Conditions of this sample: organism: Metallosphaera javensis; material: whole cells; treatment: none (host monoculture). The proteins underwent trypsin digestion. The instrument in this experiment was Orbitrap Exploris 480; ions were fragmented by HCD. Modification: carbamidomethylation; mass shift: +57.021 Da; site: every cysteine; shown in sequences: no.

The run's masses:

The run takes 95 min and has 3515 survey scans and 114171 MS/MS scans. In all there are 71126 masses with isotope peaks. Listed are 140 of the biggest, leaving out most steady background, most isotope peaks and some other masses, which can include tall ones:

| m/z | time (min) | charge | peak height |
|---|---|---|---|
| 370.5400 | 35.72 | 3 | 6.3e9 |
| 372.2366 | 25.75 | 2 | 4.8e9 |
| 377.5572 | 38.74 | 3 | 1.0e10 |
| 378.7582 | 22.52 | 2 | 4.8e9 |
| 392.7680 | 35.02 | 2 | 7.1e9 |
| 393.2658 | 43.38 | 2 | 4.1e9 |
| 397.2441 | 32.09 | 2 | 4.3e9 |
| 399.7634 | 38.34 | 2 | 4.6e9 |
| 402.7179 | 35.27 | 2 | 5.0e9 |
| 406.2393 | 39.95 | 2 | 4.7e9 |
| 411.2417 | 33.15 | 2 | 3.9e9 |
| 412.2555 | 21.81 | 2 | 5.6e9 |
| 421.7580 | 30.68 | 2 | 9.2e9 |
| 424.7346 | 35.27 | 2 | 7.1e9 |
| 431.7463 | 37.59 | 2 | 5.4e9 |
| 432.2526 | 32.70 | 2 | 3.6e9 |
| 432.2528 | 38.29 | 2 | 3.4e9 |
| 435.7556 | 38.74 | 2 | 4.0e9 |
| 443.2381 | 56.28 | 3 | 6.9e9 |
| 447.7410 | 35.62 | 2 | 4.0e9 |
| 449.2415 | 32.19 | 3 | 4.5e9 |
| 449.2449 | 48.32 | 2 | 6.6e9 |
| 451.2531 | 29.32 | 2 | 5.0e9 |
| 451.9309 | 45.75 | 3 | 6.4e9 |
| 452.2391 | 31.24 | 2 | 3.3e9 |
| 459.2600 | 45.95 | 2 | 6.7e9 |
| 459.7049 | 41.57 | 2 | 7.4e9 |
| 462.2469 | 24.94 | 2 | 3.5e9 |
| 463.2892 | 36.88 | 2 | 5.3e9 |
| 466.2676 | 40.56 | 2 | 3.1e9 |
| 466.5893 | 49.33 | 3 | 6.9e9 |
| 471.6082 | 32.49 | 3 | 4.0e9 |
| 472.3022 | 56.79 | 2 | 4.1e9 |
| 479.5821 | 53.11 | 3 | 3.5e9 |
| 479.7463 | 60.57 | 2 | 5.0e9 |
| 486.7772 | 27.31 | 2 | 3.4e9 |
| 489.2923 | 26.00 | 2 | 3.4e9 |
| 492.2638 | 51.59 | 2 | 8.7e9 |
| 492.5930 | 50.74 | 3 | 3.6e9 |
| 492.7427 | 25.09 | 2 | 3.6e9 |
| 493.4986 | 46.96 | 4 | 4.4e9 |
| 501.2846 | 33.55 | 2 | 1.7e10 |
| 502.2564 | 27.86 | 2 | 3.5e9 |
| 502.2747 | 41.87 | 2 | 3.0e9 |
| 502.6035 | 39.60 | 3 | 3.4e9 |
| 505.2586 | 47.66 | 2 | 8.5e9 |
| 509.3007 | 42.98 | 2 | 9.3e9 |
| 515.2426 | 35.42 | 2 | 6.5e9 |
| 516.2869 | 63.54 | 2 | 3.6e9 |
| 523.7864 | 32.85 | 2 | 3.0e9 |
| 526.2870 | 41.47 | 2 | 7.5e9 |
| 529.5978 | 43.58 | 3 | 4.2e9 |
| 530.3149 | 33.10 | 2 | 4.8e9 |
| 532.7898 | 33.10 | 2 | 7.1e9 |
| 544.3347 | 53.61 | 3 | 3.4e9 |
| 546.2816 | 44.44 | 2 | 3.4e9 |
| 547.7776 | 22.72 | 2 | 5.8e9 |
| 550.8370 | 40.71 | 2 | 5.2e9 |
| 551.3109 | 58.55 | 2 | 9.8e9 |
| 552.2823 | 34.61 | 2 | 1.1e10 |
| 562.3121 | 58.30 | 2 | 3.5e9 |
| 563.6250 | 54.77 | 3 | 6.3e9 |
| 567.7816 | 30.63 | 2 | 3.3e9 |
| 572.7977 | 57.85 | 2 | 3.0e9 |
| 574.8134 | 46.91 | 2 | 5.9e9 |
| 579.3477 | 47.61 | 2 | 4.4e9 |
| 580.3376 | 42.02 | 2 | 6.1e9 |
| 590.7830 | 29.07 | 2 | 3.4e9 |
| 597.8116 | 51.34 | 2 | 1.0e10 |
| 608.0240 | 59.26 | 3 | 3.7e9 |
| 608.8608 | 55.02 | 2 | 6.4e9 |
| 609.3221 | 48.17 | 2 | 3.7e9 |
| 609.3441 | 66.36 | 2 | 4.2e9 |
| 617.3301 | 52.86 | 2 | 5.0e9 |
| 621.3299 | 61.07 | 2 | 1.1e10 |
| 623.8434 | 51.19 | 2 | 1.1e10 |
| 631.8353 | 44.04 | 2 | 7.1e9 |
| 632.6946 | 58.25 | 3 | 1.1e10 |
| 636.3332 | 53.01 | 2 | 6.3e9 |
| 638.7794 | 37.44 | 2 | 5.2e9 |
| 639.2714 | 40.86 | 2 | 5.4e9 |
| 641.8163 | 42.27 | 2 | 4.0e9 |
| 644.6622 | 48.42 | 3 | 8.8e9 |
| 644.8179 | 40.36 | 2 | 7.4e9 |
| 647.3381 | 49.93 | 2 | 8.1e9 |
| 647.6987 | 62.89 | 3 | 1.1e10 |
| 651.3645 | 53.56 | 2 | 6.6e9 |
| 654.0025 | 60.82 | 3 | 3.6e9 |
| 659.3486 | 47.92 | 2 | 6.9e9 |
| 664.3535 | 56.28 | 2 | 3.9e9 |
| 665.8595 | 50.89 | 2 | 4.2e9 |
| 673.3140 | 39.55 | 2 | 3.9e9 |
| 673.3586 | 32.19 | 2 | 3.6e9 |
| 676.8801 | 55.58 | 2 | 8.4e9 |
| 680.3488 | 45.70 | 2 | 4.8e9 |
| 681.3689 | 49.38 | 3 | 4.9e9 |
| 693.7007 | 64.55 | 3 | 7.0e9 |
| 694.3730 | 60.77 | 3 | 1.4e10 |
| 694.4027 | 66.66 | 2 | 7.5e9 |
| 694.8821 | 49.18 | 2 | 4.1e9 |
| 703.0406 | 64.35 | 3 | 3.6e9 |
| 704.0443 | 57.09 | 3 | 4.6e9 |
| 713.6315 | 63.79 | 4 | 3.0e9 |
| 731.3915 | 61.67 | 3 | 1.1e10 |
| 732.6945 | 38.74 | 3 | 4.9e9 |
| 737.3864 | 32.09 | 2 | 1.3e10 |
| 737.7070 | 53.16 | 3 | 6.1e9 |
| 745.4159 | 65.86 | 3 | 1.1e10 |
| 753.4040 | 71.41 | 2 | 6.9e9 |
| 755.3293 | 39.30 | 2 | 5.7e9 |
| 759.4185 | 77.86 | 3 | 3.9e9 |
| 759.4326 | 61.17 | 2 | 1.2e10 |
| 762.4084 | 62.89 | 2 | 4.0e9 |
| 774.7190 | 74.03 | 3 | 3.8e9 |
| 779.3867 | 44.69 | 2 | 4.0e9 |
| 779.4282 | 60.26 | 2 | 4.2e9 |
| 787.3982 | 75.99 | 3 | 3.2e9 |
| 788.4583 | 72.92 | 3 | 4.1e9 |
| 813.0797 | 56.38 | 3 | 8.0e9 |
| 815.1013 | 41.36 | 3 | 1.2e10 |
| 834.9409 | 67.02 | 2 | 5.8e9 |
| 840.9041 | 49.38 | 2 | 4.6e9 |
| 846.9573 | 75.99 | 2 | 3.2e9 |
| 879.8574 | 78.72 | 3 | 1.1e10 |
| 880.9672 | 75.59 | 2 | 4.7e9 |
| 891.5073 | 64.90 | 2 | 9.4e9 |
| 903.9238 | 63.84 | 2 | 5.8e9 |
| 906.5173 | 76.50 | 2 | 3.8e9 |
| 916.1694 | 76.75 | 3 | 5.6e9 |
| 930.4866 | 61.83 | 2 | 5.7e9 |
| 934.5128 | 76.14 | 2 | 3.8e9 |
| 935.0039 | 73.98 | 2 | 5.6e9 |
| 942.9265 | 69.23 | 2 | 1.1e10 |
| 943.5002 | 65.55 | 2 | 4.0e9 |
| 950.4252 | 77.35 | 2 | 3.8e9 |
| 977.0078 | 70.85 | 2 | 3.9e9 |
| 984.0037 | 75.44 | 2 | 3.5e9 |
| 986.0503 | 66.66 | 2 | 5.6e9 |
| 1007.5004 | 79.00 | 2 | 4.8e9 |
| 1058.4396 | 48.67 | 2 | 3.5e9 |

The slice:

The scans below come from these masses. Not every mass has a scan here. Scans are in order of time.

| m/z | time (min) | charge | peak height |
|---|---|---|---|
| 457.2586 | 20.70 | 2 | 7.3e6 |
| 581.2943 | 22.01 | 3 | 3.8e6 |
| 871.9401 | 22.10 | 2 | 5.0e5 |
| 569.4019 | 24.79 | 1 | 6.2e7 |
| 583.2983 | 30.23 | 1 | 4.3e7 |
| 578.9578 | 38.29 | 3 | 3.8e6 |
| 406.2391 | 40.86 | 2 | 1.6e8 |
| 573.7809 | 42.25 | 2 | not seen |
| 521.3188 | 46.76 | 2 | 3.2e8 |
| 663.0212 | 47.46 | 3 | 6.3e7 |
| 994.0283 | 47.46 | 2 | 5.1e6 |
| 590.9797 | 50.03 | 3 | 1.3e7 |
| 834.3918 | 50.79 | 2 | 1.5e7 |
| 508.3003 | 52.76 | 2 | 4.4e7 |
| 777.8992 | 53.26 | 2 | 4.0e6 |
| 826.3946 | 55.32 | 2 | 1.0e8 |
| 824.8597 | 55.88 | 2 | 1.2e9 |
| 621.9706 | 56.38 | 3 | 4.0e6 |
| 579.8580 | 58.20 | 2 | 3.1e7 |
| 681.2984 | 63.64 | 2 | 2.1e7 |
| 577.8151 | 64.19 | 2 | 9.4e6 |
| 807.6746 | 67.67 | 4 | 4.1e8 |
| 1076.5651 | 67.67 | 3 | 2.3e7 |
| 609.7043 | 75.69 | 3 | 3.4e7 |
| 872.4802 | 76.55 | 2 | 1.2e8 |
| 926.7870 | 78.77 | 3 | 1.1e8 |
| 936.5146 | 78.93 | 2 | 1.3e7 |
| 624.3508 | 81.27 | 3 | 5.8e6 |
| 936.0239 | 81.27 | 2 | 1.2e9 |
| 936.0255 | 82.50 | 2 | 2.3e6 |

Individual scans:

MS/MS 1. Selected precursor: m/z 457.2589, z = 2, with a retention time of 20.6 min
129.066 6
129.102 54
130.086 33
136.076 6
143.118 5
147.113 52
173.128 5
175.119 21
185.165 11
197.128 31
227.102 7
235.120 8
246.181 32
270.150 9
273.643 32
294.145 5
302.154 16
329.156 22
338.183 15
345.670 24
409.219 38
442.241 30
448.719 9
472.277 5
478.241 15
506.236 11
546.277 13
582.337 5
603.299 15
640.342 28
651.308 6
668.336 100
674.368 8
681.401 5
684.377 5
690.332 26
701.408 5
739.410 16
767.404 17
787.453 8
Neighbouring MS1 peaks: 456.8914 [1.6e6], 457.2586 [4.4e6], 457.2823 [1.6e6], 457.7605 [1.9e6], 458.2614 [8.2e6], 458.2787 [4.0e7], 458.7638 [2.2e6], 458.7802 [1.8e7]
Labelled peaks: 147.113 = y1 +K; 246.181 = y2 +V; 472.277 = y4 +PE; 329.156 = b3 +RGD; 442.241 = b4 +I; 270.150 = b5^2 +P; 668.336 = b6 +E; 767.404 = b7 +V; 129.102 = y1-H2O; 130.086 = y1-NH3; 651.308 = b6-NH3; 640.342 = a6; 739.410 = a7; 227.102 = internal-PE
Suggested sequence: RGDIPEVK (99%)

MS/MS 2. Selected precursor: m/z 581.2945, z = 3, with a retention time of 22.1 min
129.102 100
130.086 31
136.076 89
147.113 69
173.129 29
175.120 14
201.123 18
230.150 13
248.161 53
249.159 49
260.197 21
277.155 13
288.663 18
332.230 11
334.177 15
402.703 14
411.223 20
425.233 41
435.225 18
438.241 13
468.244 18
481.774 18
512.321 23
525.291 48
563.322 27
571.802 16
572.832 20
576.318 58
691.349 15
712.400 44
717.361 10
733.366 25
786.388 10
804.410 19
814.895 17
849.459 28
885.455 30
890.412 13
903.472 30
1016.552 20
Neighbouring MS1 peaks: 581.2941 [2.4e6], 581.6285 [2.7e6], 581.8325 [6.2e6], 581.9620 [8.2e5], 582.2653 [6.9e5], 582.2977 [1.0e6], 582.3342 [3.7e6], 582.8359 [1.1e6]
Labelled peaks: 147.113 = y1 +K; 332.230 = y3 +KG; 576.318 = y5 +PM[Oxidation]; 288.663 = y5^2; 691.349 = y6 +D; 733.366 = y13^2; 814.895 = y14^2 +Y; 277.155 = b2 +IY; 129.102 = y1-H2O; 130.086 = y1-NH3; 512.321 = y5-CH4SO; 249.159 = a2; 136.076 = Imm-Y
Suggested sequence: IYTDKDTTLDPM[Oxidation]KGK (90%)

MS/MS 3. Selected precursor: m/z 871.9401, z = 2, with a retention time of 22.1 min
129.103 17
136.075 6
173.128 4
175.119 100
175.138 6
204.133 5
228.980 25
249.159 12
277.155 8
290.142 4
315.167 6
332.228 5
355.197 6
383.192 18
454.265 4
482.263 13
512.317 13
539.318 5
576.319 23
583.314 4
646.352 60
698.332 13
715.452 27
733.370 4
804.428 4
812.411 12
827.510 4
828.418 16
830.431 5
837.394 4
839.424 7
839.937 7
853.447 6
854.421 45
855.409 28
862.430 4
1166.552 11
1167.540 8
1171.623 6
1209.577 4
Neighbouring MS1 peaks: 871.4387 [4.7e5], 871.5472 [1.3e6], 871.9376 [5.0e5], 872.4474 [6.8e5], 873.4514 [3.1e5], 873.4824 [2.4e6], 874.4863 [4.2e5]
Labelled peaks: 204.133 = y2 +GK; 332.228 = y3 +K; 576.319 = y5 +PM[Oxidation]; 804.428 = y7 +LD; 733.370 = y13^2; 277.155 = b2 +IY; 837.394 = b7; 1166.552 = b10 +TLD; 129.103 = y1-H2O; 512.317 = y5-CH4SO; 249.159 = a2; 862.430 = precursor-H2O^2; 136.075 = Imm-Y
Suggested sequence: IYTDKDTTLDPM[Oxidation]KGK via the M+1 peak (75%)

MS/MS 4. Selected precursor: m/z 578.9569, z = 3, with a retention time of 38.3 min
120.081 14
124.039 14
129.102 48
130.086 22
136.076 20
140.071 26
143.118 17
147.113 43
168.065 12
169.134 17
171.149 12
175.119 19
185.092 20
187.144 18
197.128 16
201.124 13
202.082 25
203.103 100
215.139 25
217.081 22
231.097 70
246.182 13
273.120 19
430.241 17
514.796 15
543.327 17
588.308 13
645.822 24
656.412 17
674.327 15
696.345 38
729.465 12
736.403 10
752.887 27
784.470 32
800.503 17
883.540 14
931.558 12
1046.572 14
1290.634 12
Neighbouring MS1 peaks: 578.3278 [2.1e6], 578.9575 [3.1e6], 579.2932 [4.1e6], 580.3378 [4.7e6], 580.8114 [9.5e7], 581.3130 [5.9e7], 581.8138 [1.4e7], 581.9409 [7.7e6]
Labelled peaks: 147.113 = y1 +K; 246.182 = y2 +V; 1046.572 = y9; 588.308 = y10^2 +E; 1290.634 = y11 +D; 645.822 = y11^2; 696.345 = y12^2 +T; 752.887 = y13^2 +L; 231.097 = b2 +TE; 129.102 = y1-H2O; 130.086 = y1-NH3; 203.103 = a2; 187.144 = internal-LT-CO; 197.128 = internal-LT-H2O; 215.139 = internal-LT; 217.081 = internal-TD
Suggested sequence: TELTDEEMANKLNVK (99%)
Likely also present: NSAVQLLSPAR (2+, m/z 578.33): 175.119 = y1; 202.082 = b2; 273.120 = b3; 430.241 = y4; 543.327 = y5; 656.412 = y6; 784.470 = y7; 883.540 = y8

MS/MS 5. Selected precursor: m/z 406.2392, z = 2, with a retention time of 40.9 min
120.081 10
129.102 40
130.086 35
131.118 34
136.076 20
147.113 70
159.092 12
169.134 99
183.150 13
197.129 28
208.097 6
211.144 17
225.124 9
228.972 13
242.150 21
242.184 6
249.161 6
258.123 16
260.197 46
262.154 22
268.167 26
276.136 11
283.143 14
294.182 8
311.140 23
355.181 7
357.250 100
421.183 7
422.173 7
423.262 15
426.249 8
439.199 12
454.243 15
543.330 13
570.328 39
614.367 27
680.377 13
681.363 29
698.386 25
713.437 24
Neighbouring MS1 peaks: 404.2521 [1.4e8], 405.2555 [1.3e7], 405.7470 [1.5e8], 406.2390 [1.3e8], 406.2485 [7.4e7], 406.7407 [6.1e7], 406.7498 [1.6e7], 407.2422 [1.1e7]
Labelled peaks: 260.197 = y2 +KL; 423.262 = y3 +Y; 276.136 = b3 +GFA; 680.377 = b6 +LYK; 242.184 = y2-H2O; 258.123 = b3-H2O; 120.081 = Imm-F; 136.076 = Imm-Y
Suggested sequence: GFALYKL (90%)

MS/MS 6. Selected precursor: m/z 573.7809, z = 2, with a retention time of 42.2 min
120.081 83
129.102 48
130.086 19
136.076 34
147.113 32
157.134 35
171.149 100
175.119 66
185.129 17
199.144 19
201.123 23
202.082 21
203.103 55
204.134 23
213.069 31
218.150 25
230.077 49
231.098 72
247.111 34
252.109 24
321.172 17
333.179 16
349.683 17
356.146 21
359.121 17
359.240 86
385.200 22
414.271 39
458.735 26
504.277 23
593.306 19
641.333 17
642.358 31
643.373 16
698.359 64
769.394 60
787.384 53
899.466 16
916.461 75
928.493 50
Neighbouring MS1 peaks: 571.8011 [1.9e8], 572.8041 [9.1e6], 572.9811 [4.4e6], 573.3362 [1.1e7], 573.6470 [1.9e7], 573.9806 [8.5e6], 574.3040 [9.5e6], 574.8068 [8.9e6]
Labelled peaks: 175.119 = y1 +R; 504.277 = y4 +ELS; 641.333 = y5 +H; 321.172 = y5^2; 698.359 = y6 +G; 349.683 = y6^2; 769.394 = y7 +A; 385.200 = y7^2; 916.461 = y8 +F; 458.735 = y8^2; 231.098 = b2 +TE; 203.103 = a2; 120.081 = Imm-F
Suggested sequence: TEFAGHELSR (99%)

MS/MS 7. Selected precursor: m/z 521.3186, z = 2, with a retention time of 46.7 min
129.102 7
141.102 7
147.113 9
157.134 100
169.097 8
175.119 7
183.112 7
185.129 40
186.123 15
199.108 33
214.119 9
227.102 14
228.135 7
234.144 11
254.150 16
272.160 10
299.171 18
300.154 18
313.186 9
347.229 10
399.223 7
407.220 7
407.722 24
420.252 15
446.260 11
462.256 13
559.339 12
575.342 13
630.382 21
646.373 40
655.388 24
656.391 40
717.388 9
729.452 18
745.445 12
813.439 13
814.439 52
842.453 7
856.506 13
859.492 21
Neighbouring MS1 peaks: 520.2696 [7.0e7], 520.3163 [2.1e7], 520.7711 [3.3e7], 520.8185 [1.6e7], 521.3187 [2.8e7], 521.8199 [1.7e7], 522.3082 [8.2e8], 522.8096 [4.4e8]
Labelled peaks: 147.113 = y1 +K; 446.260 = y4 +DIA; 559.339 = y5 +I; 630.382 = y6 +A; 729.452 = y7 +V; 185.129 = b2 +AL; 313.186 = b3 +Q; 129.102 = y1-H2O; 420.252 = y8-H2O^2; 157.134 = a2; 299.171 = internal-QVA; 300.154 = internal-AID; 399.223 = internal-VAID
Suggested sequence: ALQVAIDIAK (99%)

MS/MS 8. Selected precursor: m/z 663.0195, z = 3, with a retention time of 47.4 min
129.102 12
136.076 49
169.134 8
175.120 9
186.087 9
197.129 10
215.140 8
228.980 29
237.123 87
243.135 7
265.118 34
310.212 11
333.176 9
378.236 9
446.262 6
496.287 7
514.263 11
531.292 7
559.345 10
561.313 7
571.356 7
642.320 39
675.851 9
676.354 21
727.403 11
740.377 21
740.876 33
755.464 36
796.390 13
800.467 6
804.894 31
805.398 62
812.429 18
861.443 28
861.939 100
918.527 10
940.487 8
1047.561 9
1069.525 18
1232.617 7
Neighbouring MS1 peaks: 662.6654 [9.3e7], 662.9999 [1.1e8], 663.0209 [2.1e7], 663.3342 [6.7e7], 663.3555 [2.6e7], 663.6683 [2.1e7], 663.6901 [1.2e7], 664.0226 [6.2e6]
Labelled peaks: 755.464 = y7; 378.236 = y7^2; 918.527 = y8 +Y; 1047.561 = y9 +E; 514.263 = b4; 642.320 = b5 +Q; 812.429 = b7 +LG; 940.487 = b8 +Q; 1069.525 = b9 +E; 129.102 = y1-H2O; 136.076 = Imm-Y
Suggested sequence: RVEEQLGQEYPILIGDK (90%)

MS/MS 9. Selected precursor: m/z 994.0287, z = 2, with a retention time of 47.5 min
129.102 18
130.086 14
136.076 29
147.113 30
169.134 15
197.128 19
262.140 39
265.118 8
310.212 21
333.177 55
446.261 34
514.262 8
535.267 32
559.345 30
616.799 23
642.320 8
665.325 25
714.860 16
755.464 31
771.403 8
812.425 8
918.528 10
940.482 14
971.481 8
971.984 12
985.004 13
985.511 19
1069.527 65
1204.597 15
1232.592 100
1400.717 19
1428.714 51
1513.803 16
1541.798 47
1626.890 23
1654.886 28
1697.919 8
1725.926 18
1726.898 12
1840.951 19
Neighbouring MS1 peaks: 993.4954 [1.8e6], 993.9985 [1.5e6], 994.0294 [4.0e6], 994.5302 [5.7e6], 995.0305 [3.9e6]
Same neutral mass as scan 8, at another charge and at about the same time. The peaks in common include scan 8's b4, b5, b7, b8, b9, y7 and y8.
Labelled peaks: 147.113 = y1 +K; 262.140 = y2 +D; 755.464 = y7; 918.528 = y8 +Y; 514.262 = b4; 642.320 = b5 +Q; 812.425 = b7 +LG; 940.482 = b8 +Q; 1069.527 = b9 +E; 535.267 = b9^2; 1232.592 = b10 +Y; 616.799 = b10^2; 665.325 = b11^2 +P; 1725.926 = b15; 1840.951 = b16 +D; 129.102 = y1-H2O; 130.086 = y1-NH3; 1204.597 = a10; 1697.919 = a15; 985.511 = precursor-NH3^2; 136.076 = Imm-Y
Suggested sequence: RVEEQLGQEYPILIGDK (98%)

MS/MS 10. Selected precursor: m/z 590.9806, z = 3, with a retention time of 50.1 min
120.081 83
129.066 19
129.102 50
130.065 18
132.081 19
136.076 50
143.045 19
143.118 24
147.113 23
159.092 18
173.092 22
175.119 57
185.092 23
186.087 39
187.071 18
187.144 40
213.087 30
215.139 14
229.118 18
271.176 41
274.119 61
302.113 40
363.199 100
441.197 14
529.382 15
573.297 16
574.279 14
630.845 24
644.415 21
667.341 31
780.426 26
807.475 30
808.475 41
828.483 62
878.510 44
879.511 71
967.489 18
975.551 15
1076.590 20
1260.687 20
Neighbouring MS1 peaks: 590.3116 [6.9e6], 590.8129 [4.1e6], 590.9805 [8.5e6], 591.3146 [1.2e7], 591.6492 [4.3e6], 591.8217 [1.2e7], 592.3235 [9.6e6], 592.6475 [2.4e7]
Labelled peaks: 147.113 = y1 +K; 828.483 = y7; 975.551 = y8 +F; 1076.590 = y9 +T; 1260.687 = y11 +PS; 630.845 = y11^2; 129.066 = b2 +AG; 186.087 = b3 +G; 129.102 = y1-H2O; 441.197 = internal-PVED; 120.081 = Imm-F
Suggested sequence: AGGLPDPSTFPVEDIKK (90%)

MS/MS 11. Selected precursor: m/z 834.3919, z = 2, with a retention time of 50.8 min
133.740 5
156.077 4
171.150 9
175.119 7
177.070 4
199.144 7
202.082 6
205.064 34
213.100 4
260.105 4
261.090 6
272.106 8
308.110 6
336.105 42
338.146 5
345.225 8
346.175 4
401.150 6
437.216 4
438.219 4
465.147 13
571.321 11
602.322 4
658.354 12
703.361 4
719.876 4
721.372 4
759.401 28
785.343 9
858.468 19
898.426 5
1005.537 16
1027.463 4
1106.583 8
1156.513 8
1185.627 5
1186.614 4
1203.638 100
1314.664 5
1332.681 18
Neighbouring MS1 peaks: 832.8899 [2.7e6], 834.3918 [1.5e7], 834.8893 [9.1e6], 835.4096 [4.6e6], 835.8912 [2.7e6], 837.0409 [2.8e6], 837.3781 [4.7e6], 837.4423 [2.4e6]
Labelled peaks: 175.119 = y1 +R; 345.225 = y3 +GI; 571.321 = y5 +PE; 658.354 = y6 +S; 759.401 = y7 +T; 858.468 = y8 +V; 1005.537 = y9 +F; 1106.583 = y10 +T; 1203.638 = y11 +P; 602.322 = y11^2; 1332.681 = y12 +E; 205.064 = b2 +M[Oxidation]G; 336.105 = b3 +M; 465.147 = b4 +E; 1185.627 = y11-H2O; 1186.614 = y11-NH3; 1314.664 = y12-H2O; 272.106 = b3-CH4SO; 401.150 = b4-CH4SO; 177.070 = a2; 308.110 = a3; 261.090 = internal-ME; 346.175 = internal-PTF
Suggested sequence: M[Oxidation]GMEPTFVTSPEGIR (95%)

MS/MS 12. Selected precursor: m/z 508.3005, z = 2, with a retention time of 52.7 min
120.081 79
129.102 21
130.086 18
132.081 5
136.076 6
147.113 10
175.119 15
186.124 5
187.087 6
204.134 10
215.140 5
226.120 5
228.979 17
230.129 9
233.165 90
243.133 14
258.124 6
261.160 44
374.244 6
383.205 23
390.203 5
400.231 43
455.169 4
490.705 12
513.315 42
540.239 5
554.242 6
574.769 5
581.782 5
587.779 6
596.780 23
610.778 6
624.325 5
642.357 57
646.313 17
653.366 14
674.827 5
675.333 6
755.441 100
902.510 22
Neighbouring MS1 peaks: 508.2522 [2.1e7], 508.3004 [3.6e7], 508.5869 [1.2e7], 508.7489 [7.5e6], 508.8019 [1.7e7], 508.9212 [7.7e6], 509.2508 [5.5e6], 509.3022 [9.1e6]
Labelled peaks: 175.119 = y1 +R; 400.231 = y3 +PQ; 513.315 = y4 +I; 642.357 = y5 +E; 755.441 = y6 +L; 902.510 = y7 +F; 261.160 = b2 +IF; 374.244 = b3 +L; 383.205 = y3-NH3; 233.165 = a2; 215.140 = internal-LE-CO; 226.120 = internal-PQ; 243.133 = internal-LE; 390.203 = internal-FLE; 120.081 = Imm-F
Suggested sequence: IFLEIPQR (99%)

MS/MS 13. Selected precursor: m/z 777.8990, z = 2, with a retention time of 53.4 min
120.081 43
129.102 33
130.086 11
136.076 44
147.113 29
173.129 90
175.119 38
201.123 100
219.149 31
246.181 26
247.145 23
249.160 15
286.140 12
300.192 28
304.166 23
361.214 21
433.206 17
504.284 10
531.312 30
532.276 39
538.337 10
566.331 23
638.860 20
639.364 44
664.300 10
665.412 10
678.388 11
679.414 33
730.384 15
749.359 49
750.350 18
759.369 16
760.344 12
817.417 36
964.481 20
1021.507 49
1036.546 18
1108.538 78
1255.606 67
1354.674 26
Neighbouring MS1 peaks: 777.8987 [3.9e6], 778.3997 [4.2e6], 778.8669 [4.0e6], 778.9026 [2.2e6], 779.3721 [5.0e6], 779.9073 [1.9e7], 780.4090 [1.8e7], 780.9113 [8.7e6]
Labelled peaks: 175.119 = y1 +R; 730.384 = y7; 817.417 = y8 +S; 964.481 = y9 +F; 1021.507 = y10 +G; 1108.538 = y11 +S; 1255.606 = y12 +F; 1354.674 = y13 +V; 201.123 = b2 +TV; 300.192 = b3 +V; 173.129 = a2; 219.149 = internal-VF-CO; 247.145 = internal-VF; 286.140 = internal-VAD; 120.081 = Imm-F
Suggested sequence: TVVFSGFSAQAVADR (99%)

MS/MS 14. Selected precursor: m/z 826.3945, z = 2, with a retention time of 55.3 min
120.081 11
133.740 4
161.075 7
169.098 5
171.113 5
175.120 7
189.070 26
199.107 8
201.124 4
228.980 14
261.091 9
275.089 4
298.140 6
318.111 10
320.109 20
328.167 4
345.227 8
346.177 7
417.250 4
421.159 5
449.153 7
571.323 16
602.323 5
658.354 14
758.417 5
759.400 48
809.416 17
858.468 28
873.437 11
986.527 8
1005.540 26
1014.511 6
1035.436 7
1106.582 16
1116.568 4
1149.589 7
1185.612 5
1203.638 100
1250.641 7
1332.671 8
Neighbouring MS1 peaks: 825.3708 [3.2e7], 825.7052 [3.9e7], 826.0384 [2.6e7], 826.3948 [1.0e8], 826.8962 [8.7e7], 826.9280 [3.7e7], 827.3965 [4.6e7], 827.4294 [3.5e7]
Compared with scan 11, this peptide measures about 15.99 Da lighter. The peaks in common include scan 11's y6, y7, y8, y9, y10, y11, y11^2 and y12. Shifted by that mass: that scan's b2 to 189.070, b3 to 320.109, b4 to 449.153.
Labelled peaks: 175.120 = y1 +R; 345.227 = y3 +GI; 571.323 = y5 +PE; 658.354 = y6 +S; 759.400 = y7 +T; 858.468 = y8 +V; 1005.540 = y9 +F; 1106.582 = y10 +T; 1203.638 = y11 +P; 602.323 = y11^2; 1332.671 = y12 +E; 189.070 = b2 +MG; 320.109 = b3 +M; 449.153 = b4 +E; 161.075 = a2; 421.159 = a4; 171.113 = internal-GI; 199.107 = internal-PT; 201.124 = internal-VT; 261.091 = internal-ME; 318.111 = internal-GME; 328.167 = internal-PTF-H2O; 346.177 = internal-PTF; 120.081 = Imm-F
Suggested sequence: MGMEPTFVTSPEGIR (99%)
Likely also present: TTSLTYIDGENGILR (2+, m/z 826.93): 758.417 = y7; 986.527 = y9; 1149.589 = y10; 1250.641 = y11

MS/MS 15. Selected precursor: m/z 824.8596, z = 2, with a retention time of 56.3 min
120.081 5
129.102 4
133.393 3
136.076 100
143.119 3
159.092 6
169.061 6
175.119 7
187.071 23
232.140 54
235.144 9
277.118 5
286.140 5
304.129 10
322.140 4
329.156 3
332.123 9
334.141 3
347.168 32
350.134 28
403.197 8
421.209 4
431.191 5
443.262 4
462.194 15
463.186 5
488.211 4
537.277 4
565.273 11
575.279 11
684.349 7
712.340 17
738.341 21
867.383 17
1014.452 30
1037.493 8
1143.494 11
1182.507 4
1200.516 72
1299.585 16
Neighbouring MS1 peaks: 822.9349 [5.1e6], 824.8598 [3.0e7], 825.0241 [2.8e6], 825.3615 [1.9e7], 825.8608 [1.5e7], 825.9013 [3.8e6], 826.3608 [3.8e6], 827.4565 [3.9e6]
Labelled peaks: 175.119 = y1 +R; 232.140 = y2 +G; 347.168 = y3 +D; 462.194 = y4 +D; 575.279 = y5 +I; 738.341 = y6 +Y; 867.383 = y7 +E; 1014.452 = y8 +F; 1143.494 = y9 +E; 1200.516 = y10 +G; 1299.585 = y11 +V; 187.071 = b2 +EG; 350.134 = b3 +Y; 329.156 = y3-H2O; 1182.507 = y10-H2O; 169.061 = b2-H2O; 332.123 = b3-H2O; 431.191 = b4-H2O; 488.211 = b5-H2O; 322.140 = a3; 277.118 = internal-EF; 286.140 = internal-VGE; 334.141 = internal-GEF; 463.186 = internal-GEFE; 120.081 = Imm-F; 136.076 = Imm-Y
Suggested sequence: EGYVGEFEYIDDGR (99%)

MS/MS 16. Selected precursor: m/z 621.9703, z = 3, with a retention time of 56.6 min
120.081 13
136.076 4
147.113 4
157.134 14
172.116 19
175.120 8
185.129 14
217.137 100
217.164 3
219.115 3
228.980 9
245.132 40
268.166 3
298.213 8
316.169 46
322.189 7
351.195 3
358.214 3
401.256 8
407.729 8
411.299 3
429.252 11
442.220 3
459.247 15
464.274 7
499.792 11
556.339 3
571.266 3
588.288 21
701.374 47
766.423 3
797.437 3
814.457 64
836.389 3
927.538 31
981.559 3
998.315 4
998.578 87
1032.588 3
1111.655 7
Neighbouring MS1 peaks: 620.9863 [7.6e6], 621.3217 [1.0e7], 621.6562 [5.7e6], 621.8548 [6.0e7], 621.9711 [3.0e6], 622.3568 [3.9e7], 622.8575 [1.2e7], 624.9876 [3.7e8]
Labelled peaks: nothing assigned
Suggested sequence: unknown
Seems to contain ions of: MIAILLEHFR (2+, m/z 621.85): 175.120 = y1; 245.132 = b2; 316.169 = b3; 322.189 = y2; 429.252 = b4; 459.247 = y3; 588.288 = y4; 701.374 = y5; 814.457 = y6; 927.538 = y7; 998.578 = y8; 1111.655 = y9

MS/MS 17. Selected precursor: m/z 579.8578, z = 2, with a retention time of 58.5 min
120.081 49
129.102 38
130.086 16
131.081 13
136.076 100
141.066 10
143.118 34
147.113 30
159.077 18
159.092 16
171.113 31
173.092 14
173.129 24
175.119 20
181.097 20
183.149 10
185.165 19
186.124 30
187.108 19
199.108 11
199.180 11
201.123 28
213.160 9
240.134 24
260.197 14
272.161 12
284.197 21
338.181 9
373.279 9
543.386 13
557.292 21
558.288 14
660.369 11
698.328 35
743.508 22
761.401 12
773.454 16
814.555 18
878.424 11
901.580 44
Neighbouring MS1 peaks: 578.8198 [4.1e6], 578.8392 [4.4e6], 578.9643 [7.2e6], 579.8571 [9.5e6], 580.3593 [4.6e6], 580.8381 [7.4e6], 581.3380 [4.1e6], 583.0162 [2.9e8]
Labelled peaks: 147.113 = y1 +K; 260.197 = y2 +L; 373.279 = y3 +I; 543.386 = y5 +GL; 743.508 = y7 +SL; 814.555 = y8 +A; 901.580 = y9 +S; 159.077 = b2 +GT; 129.102 = y1-H2O; 130.086 = y1-NH3; 141.066 = b2-H2O; 240.134 = b3-H2O; 131.081 = a2; 272.161 = internal-ASL; 284.197 = internal-LGL
Suggested sequence: GTVSASLGLILK (99%)

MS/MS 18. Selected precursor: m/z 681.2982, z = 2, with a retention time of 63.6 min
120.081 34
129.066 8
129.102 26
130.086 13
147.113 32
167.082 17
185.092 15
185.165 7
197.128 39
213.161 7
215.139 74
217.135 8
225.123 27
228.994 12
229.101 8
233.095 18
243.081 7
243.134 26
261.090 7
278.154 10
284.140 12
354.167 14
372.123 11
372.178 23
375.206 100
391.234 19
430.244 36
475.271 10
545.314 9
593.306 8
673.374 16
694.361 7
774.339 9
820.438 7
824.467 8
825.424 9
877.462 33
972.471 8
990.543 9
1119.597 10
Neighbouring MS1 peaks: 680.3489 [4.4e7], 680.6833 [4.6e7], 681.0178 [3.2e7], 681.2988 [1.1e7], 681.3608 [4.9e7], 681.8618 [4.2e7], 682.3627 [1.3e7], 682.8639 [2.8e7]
Labelled peaks: 147.113 = y1 +K; 430.244 = y3 +PW; 593.306 = y4 +Y; 694.361 = y5 +T; 972.471 = y7 +FM; 261.090 = b2 +EM; 129.102 = y1-H2O; 130.086 = y1-NH3; 243.081 = b2-H2O; 372.123 = b3-H2O; 233.095 = a2; 120.081 = Imm-F
Suggested sequence: EMEFMTYPWK (99%)
Likely also present: EIEIGFGAGIPMK (2+, m/z 681.36): 243.134 = b2; 278.154 = y2; 372.178 = b3; 375.206 = y3; 545.314 = y5; 673.374 = y7; 820.438 = y8; 877.462 = y9; 990.543 = y10

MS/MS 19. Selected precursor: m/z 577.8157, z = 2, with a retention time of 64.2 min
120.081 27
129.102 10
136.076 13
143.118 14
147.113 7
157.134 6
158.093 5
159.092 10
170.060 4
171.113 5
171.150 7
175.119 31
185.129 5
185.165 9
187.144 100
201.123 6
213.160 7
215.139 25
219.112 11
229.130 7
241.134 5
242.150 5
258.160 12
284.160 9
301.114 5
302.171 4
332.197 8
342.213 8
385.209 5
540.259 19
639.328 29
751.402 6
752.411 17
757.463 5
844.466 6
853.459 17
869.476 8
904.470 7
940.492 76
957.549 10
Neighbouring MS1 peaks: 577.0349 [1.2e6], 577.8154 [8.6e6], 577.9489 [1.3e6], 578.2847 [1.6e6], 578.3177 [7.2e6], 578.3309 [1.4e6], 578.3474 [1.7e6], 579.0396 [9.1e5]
Labelled peaks: 147.113 = y1 +K; 869.476 = y7; 129.102 = y1-H2O; 258.160 = a2; 120.081 = Imm-F; 136.076 = Imm-Y; 159.092 = Imm-W
Suggested sequence: WVIVEAYFK (90%)

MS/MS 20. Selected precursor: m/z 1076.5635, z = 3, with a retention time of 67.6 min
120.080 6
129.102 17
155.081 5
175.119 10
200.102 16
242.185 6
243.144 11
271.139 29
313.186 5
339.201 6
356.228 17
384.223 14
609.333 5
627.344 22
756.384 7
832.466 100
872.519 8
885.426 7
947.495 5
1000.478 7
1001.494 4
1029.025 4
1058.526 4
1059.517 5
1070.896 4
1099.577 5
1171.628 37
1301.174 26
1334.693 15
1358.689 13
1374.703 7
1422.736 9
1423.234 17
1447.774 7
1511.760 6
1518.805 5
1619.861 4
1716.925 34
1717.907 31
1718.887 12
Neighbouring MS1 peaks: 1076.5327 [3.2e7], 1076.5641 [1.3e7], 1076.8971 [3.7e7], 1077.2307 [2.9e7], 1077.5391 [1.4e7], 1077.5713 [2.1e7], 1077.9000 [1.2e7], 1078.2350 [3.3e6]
Labelled peaks: 175.119 = y1 +R; 872.519 = y8; 1171.628 = y11 +PSD; 1334.693 = y12 +Y; 1447.774 = y13 +L; 1518.805 = y14 +A; 1619.861 = y15 +T; 1716.925 = y16 +P; 1301.174 = y23^2; 1358.689 = y24^2 +D; 1422.736 = y25^2 +K; 200.102 = b3 +AGA; 271.139 = b4 +A; 384.223 = b5 +L; 627.344 = b7 +KD; 1099.577 = b11; 1374.703 = b13 +QF; 1511.760 = b14 +H; 756.384 = b14^2; 947.495 = b18^2; 1029.025 = b19^2 +Y; 609.333 = b7-H2O; 243.144 = a4; 356.228 = a5; 242.185 = internal-LK; 313.186 = internal-GAAL; 120.080 = Imm-F; 1423.234 = y25^2 iso1
Suggested sequence: AGAALKDPEFVQFHPTALYPSDILISEAAR (99%)

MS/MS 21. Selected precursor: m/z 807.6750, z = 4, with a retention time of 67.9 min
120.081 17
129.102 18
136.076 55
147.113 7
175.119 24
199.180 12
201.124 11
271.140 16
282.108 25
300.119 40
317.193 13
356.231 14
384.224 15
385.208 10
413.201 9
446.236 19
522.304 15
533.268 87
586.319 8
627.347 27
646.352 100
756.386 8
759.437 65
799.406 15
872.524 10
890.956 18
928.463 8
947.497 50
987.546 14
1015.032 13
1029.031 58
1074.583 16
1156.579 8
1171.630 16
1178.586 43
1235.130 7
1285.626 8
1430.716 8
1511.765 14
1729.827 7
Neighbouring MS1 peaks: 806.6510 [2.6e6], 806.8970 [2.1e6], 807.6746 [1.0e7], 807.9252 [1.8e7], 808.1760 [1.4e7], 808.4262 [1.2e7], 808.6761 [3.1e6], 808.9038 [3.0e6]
The same neutral mass as scan 20, in a different charge state and at about the same time. Recurring here: that scan's b7, b14, b14^2, b18^2, b19^2, y1, y8 and y11.
Labelled peaks: 175.119 = y1 +R; 317.193 = y3 +AA; 446.236 = y4 +E; 533.268 = y5 +S; 646.352 = y6 +I; 759.437 = y7 +L; 872.524 = y8 +I; 987.546 = y9 +D; 1074.583 = y10 +S; 1171.630 = y11 +P; 586.319 = y11^2; 271.140 = b4; 384.224 = b5 +L; 627.347 = b7 +KD; 1511.765 = b14; 756.386 = b14^2; 890.956 = b17^2 +PTA; 947.497 = b18^2 +L; 1029.031 = b19^2 +Y; 1178.586 = b22^2 +PSD; 1235.130 = b23^2 +I; 356.231 = a5; 201.124 = internal-IS; 282.108 = internal-PSD-H2O; 300.119 = internal-PSD; 413.201 = internal-PSDI; 120.081 = Imm-F; 136.076 = Imm-Y
Suggested sequence: AGAALKDPEFVQFHPTALYPSDILISEAAR (99%)

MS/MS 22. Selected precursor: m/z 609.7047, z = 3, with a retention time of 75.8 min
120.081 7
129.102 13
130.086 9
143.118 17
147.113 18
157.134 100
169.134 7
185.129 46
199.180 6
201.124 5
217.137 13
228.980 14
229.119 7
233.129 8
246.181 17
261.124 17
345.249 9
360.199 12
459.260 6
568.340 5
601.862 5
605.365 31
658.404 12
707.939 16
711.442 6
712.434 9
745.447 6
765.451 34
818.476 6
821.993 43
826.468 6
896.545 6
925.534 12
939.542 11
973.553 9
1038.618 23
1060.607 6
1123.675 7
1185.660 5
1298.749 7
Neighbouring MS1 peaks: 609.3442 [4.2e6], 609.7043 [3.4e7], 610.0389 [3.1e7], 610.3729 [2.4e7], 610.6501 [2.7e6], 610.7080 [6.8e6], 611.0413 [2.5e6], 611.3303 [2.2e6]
Labelled peaks: 147.113 = y1 +K; 246.181 = y2 +V; 345.249 = y3 +V; 605.365 = y5 +PY; 818.476 = y7 +NV; 1060.607 = y9 +EL; 601.862 = y10^2 +K[Methyl]; 658.404 = y11^2 +L; 707.939 = y12^2 +V; 765.451 = y13^2 +D; 821.993 = y14^2 +L; 185.129 = b2 +AL; 896.545 = b8; 1123.675 = b10 +LN; 129.102 = y1-H2O; 130.086 = y1-NH3; 157.134 = a2; 201.124 = internal-LD-CO; 229.119 = internal-LD; 233.129 = internal-PY-CO; 261.124 = internal-PY; 459.260 = internal-VPYV
Suggested sequence: ALLDVLK[Methyl]ELNVPYVVK (90%)

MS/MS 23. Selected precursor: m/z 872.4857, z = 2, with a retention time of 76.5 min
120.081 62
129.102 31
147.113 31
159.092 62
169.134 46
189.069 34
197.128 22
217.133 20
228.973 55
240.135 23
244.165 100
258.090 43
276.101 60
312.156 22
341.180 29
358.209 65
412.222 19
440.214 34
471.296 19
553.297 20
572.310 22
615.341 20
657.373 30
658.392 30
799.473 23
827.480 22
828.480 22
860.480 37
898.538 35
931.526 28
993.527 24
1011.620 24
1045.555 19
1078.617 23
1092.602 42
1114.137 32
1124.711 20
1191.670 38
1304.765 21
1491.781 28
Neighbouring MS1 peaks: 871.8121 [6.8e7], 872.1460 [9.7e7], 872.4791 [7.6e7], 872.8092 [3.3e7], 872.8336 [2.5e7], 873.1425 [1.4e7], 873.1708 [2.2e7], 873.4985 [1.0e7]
Labelled peaks: nothing assigned
Suggested sequence: no peptide assigned

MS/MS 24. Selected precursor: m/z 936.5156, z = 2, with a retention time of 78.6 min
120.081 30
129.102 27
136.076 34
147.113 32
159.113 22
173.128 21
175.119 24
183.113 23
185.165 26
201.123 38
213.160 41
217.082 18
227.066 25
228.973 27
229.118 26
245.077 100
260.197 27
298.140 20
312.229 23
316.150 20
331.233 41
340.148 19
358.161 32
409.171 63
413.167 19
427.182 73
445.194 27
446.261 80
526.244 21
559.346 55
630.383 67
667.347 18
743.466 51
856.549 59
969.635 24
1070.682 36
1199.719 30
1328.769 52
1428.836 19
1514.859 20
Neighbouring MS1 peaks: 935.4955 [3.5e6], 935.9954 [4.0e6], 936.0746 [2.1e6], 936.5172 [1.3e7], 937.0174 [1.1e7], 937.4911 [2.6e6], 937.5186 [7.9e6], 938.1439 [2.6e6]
Labelled peaks: 147.113 = y1 +K; 260.197 = y2 +L; 331.233 = y3 +A; 446.261 = y4 +N[Deamidated]; 559.346 = y5 +L; 630.383 = y6 +A; 743.466 = y7 +L; 856.549 = y8 +L; 969.635 = y9 +I; 1070.682 = y10 +T; 1199.719 = y11 +E; 1328.769 = y12 +E; 1514.859 = y14 +SV; 245.077 = b2 +ED; 358.161 = b3 +L; 445.194 = b4 +S; 129.102 = y1-H2O; 227.066 = b2-H2O; 340.148 = b3-H2O; 427.182 = b4-H2O; 217.082 = a2; 173.128 = internal-LS-CO; 183.113 = internal-LS-H2O; 201.123 = internal-LS; 229.118 = internal-DL; 298.140 = internal-DLS-H2O; 316.150 = internal-DLS
Suggested sequence: EDLSVEETILLALN[Deamidated]ALK (99%)

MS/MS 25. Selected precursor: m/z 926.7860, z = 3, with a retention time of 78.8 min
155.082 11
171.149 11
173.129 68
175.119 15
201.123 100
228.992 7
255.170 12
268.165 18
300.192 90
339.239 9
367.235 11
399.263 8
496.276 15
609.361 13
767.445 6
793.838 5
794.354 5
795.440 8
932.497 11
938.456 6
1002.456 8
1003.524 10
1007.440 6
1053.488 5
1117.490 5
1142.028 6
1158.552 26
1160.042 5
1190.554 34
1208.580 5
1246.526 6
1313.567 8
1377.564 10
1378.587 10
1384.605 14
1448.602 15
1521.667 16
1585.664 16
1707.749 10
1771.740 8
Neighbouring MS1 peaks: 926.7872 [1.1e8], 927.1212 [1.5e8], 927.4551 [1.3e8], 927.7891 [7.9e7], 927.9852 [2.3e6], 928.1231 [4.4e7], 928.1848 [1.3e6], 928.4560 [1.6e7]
Labelled peaks: nothing assigned
Suggested sequence: no peptide assigned

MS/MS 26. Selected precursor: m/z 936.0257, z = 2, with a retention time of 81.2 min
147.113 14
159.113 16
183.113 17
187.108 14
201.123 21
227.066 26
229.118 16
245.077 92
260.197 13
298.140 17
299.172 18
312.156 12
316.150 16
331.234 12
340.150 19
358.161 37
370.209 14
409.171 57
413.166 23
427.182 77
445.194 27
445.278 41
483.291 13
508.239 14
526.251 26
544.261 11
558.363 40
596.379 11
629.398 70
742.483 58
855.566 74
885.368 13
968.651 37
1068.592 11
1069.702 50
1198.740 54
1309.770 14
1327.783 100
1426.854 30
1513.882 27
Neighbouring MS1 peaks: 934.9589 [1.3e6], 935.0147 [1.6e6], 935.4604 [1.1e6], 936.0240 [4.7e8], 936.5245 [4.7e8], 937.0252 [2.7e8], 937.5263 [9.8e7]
Compared with scan 24, the neutral mass is about 0.98 Da lighter. Recurring here: that scan's b2, b3, b4, y1, y2 and y3. Shifted by that mass: scan 24's y4 to 445.278, y5 to 558.363, y6 to 629.398, y7 to 742.483, y8 to 855.566.
Labelled peaks: 147.113 = y1 +K; 260.197 = y2 +L; 331.234 = y3 +A; 445.278 = y4 +N; 558.363 = y5 +L; 629.398 = y6 +A; 742.483 = y7 +L; 855.566 = y8 +L; 968.651 = y9 +I; 1069.702 = y10 +T; 1198.740 = y11 +E; 1327.783 = y12 +E; 1426.854 = y13 +V; 1513.882 = y14 +S; 245.077 = b2 +ED; 358.161 = b3 +L; 445.194 = b4 +S; 544.261 = b5 +V; 1309.770 = y12-H2O; 227.066 = b2-H2O; 340.150 = b3-H2O; 427.182 = b4-H2O; 526.251 = b5-H2O; 159.113 = internal-SV-CO; 183.113 = internal-LS-H2O; 187.108 = internal-SV; 201.123 = internal-LS; 229.118 = internal-DL; 298.140 = internal-DLS-H2O; 299.172 = internal-ALN; 316.150 = internal-DLS; 370.209 = internal-ALNA
Suggested sequence: EDLSVEETILLALNALK (99%)

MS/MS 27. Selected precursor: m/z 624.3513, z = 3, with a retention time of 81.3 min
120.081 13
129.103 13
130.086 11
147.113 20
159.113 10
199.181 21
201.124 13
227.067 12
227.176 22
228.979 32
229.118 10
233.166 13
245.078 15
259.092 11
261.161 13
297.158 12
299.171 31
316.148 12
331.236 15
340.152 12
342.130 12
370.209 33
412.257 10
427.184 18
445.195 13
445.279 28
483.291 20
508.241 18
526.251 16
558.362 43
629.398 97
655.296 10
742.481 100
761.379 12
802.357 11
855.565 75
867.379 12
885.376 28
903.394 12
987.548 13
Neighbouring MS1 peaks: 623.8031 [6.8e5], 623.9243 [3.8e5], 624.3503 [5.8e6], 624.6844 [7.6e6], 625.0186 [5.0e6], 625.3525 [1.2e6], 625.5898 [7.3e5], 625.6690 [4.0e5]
Same neutral mass as scan 26, at another charge and at about the same time. The peaks in common include scan 26's b4, y1, y3, y4, y5, y6, y7 and y8.
Labelled peaks: 147.113 = y1 +K; 331.236 = y3 +AL; 445.279 = y4 +N; 558.362 = y5 +L; 629.398 = y6 +A; 742.481 = y7 +L; 855.565 = y8 +L; 245.078 = b2 +ED; 445.195 = b4 +LS; 802.357 = b7 +VEE; 903.394 = b8 +T; 129.103 = y1-H2O; 130.086 = y1-NH3; 227.067 = b2-H2O; 340.152 = b3-H2O; 427.184 = b4-H2O; 526.251 = b5-H2O; 655.296 = b6-H2O; 885.376 = b8-H2O; 199.181 = internal-IL-CO; 201.124 = internal-LS; 227.176 = internal-IL; 229.118 = internal-DL; 259.092 = internal-EE; 299.171 = internal-ALN; 370.209 = internal-ALNA; 412.257 = internal-LALN
Suggested sequence: EDLSVEETILLALNALK (99%)

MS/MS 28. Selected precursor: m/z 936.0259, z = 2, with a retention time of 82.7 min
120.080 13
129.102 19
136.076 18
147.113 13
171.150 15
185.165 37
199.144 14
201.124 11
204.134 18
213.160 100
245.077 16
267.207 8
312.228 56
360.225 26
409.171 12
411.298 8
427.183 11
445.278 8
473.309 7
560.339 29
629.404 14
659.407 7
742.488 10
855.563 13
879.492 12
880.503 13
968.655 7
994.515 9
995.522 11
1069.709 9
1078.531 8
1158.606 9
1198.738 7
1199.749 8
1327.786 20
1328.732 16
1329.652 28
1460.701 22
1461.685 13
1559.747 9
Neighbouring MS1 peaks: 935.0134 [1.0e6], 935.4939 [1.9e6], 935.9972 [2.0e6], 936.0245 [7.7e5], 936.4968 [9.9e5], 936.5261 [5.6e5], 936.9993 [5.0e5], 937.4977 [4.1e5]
Same precursor as scan 26. Shared peaks include scan 26's y4, y6, y7, y8, y9, y10, y11 and y12.
Labelled peaks: 147.113 = y1 +K; 445.278 = y4 +NAL; 629.404 = y6 +AL; 742.488 = y7 +L; 855.563 = y8 +L; 968.655 = y9 +I; 1069.709 = y10 +T; 1198.738 = y11 +E; 1327.786 = y12 +E; 245.077 = b2 +ED; 129.102 = y1-H2O; 427.183 = b4-H2O; 1199.749 = y11 iso1
Suggested sequence: EDLSVEETILLALNALK (99%)
Likely also present: VLVVMGNYDGYVSIGVGK (2+, m/z 935.50): 204.134 = y2; 213.160 = b2; 312.228 = b3; 360.225 = y4; 411.298 = b4; 473.309 = y5; 560.339 = y6; 659.407 = y7; 879.492 = y9

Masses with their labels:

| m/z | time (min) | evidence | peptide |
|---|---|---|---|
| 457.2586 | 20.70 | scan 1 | RGDIPEVK |
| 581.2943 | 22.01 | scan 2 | IYTDKDTTLDPM[Oxidation]KGK |
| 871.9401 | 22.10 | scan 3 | IYTDKDTTLDPM[Oxidation]KGK via the M+1 peak (uncertain) |
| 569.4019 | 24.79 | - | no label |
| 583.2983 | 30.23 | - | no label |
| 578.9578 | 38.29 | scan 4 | TELTDEEMANKLNVK |
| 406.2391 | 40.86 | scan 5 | GFALYKL |
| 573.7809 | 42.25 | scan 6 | TEFAGHELSR |
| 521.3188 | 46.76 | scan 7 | ALQVAIDIAK |
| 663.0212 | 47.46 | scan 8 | RVEEQLGQEYPILIGDK |
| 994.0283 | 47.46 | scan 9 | RVEEQLGQEYPILIGDK |
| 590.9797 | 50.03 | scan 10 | AGGLPDPSTFPVEDIKK |
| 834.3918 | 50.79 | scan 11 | M[Oxidation]GMEPTFVTSPEGIR |
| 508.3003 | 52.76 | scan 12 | IFLEIPQR |
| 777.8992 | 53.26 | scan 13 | TVVFSGFSAQAVADR |
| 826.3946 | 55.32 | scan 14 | MGMEPTFVTSPEGIR |
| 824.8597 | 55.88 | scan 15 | EGYVGEFEYIDDGR |
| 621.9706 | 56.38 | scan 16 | no label |
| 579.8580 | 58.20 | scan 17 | GTVSASLGLILK |
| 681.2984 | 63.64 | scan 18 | EMEFMTYPWK |
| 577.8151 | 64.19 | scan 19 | WVIVEAYFK |
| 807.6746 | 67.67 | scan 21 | AGAALKDPEFVQFHPTALYPSDILISEAAR |
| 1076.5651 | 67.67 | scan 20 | AGAALKDPEFVQFHPTALYPSDILISEAAR |
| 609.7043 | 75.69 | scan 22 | ALLDVLK[Methyl]ELNVPYVVK |
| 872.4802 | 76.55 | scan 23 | no label |
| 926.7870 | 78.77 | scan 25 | no label |
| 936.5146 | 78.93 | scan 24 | EDLSVEETILLALN[Deamidated]ALK |
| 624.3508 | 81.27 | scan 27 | EDLSVEETILLALNALK |
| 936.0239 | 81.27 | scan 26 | EDLSVEETILLALNALK |
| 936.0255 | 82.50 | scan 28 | EDLSVEETILLALNALK |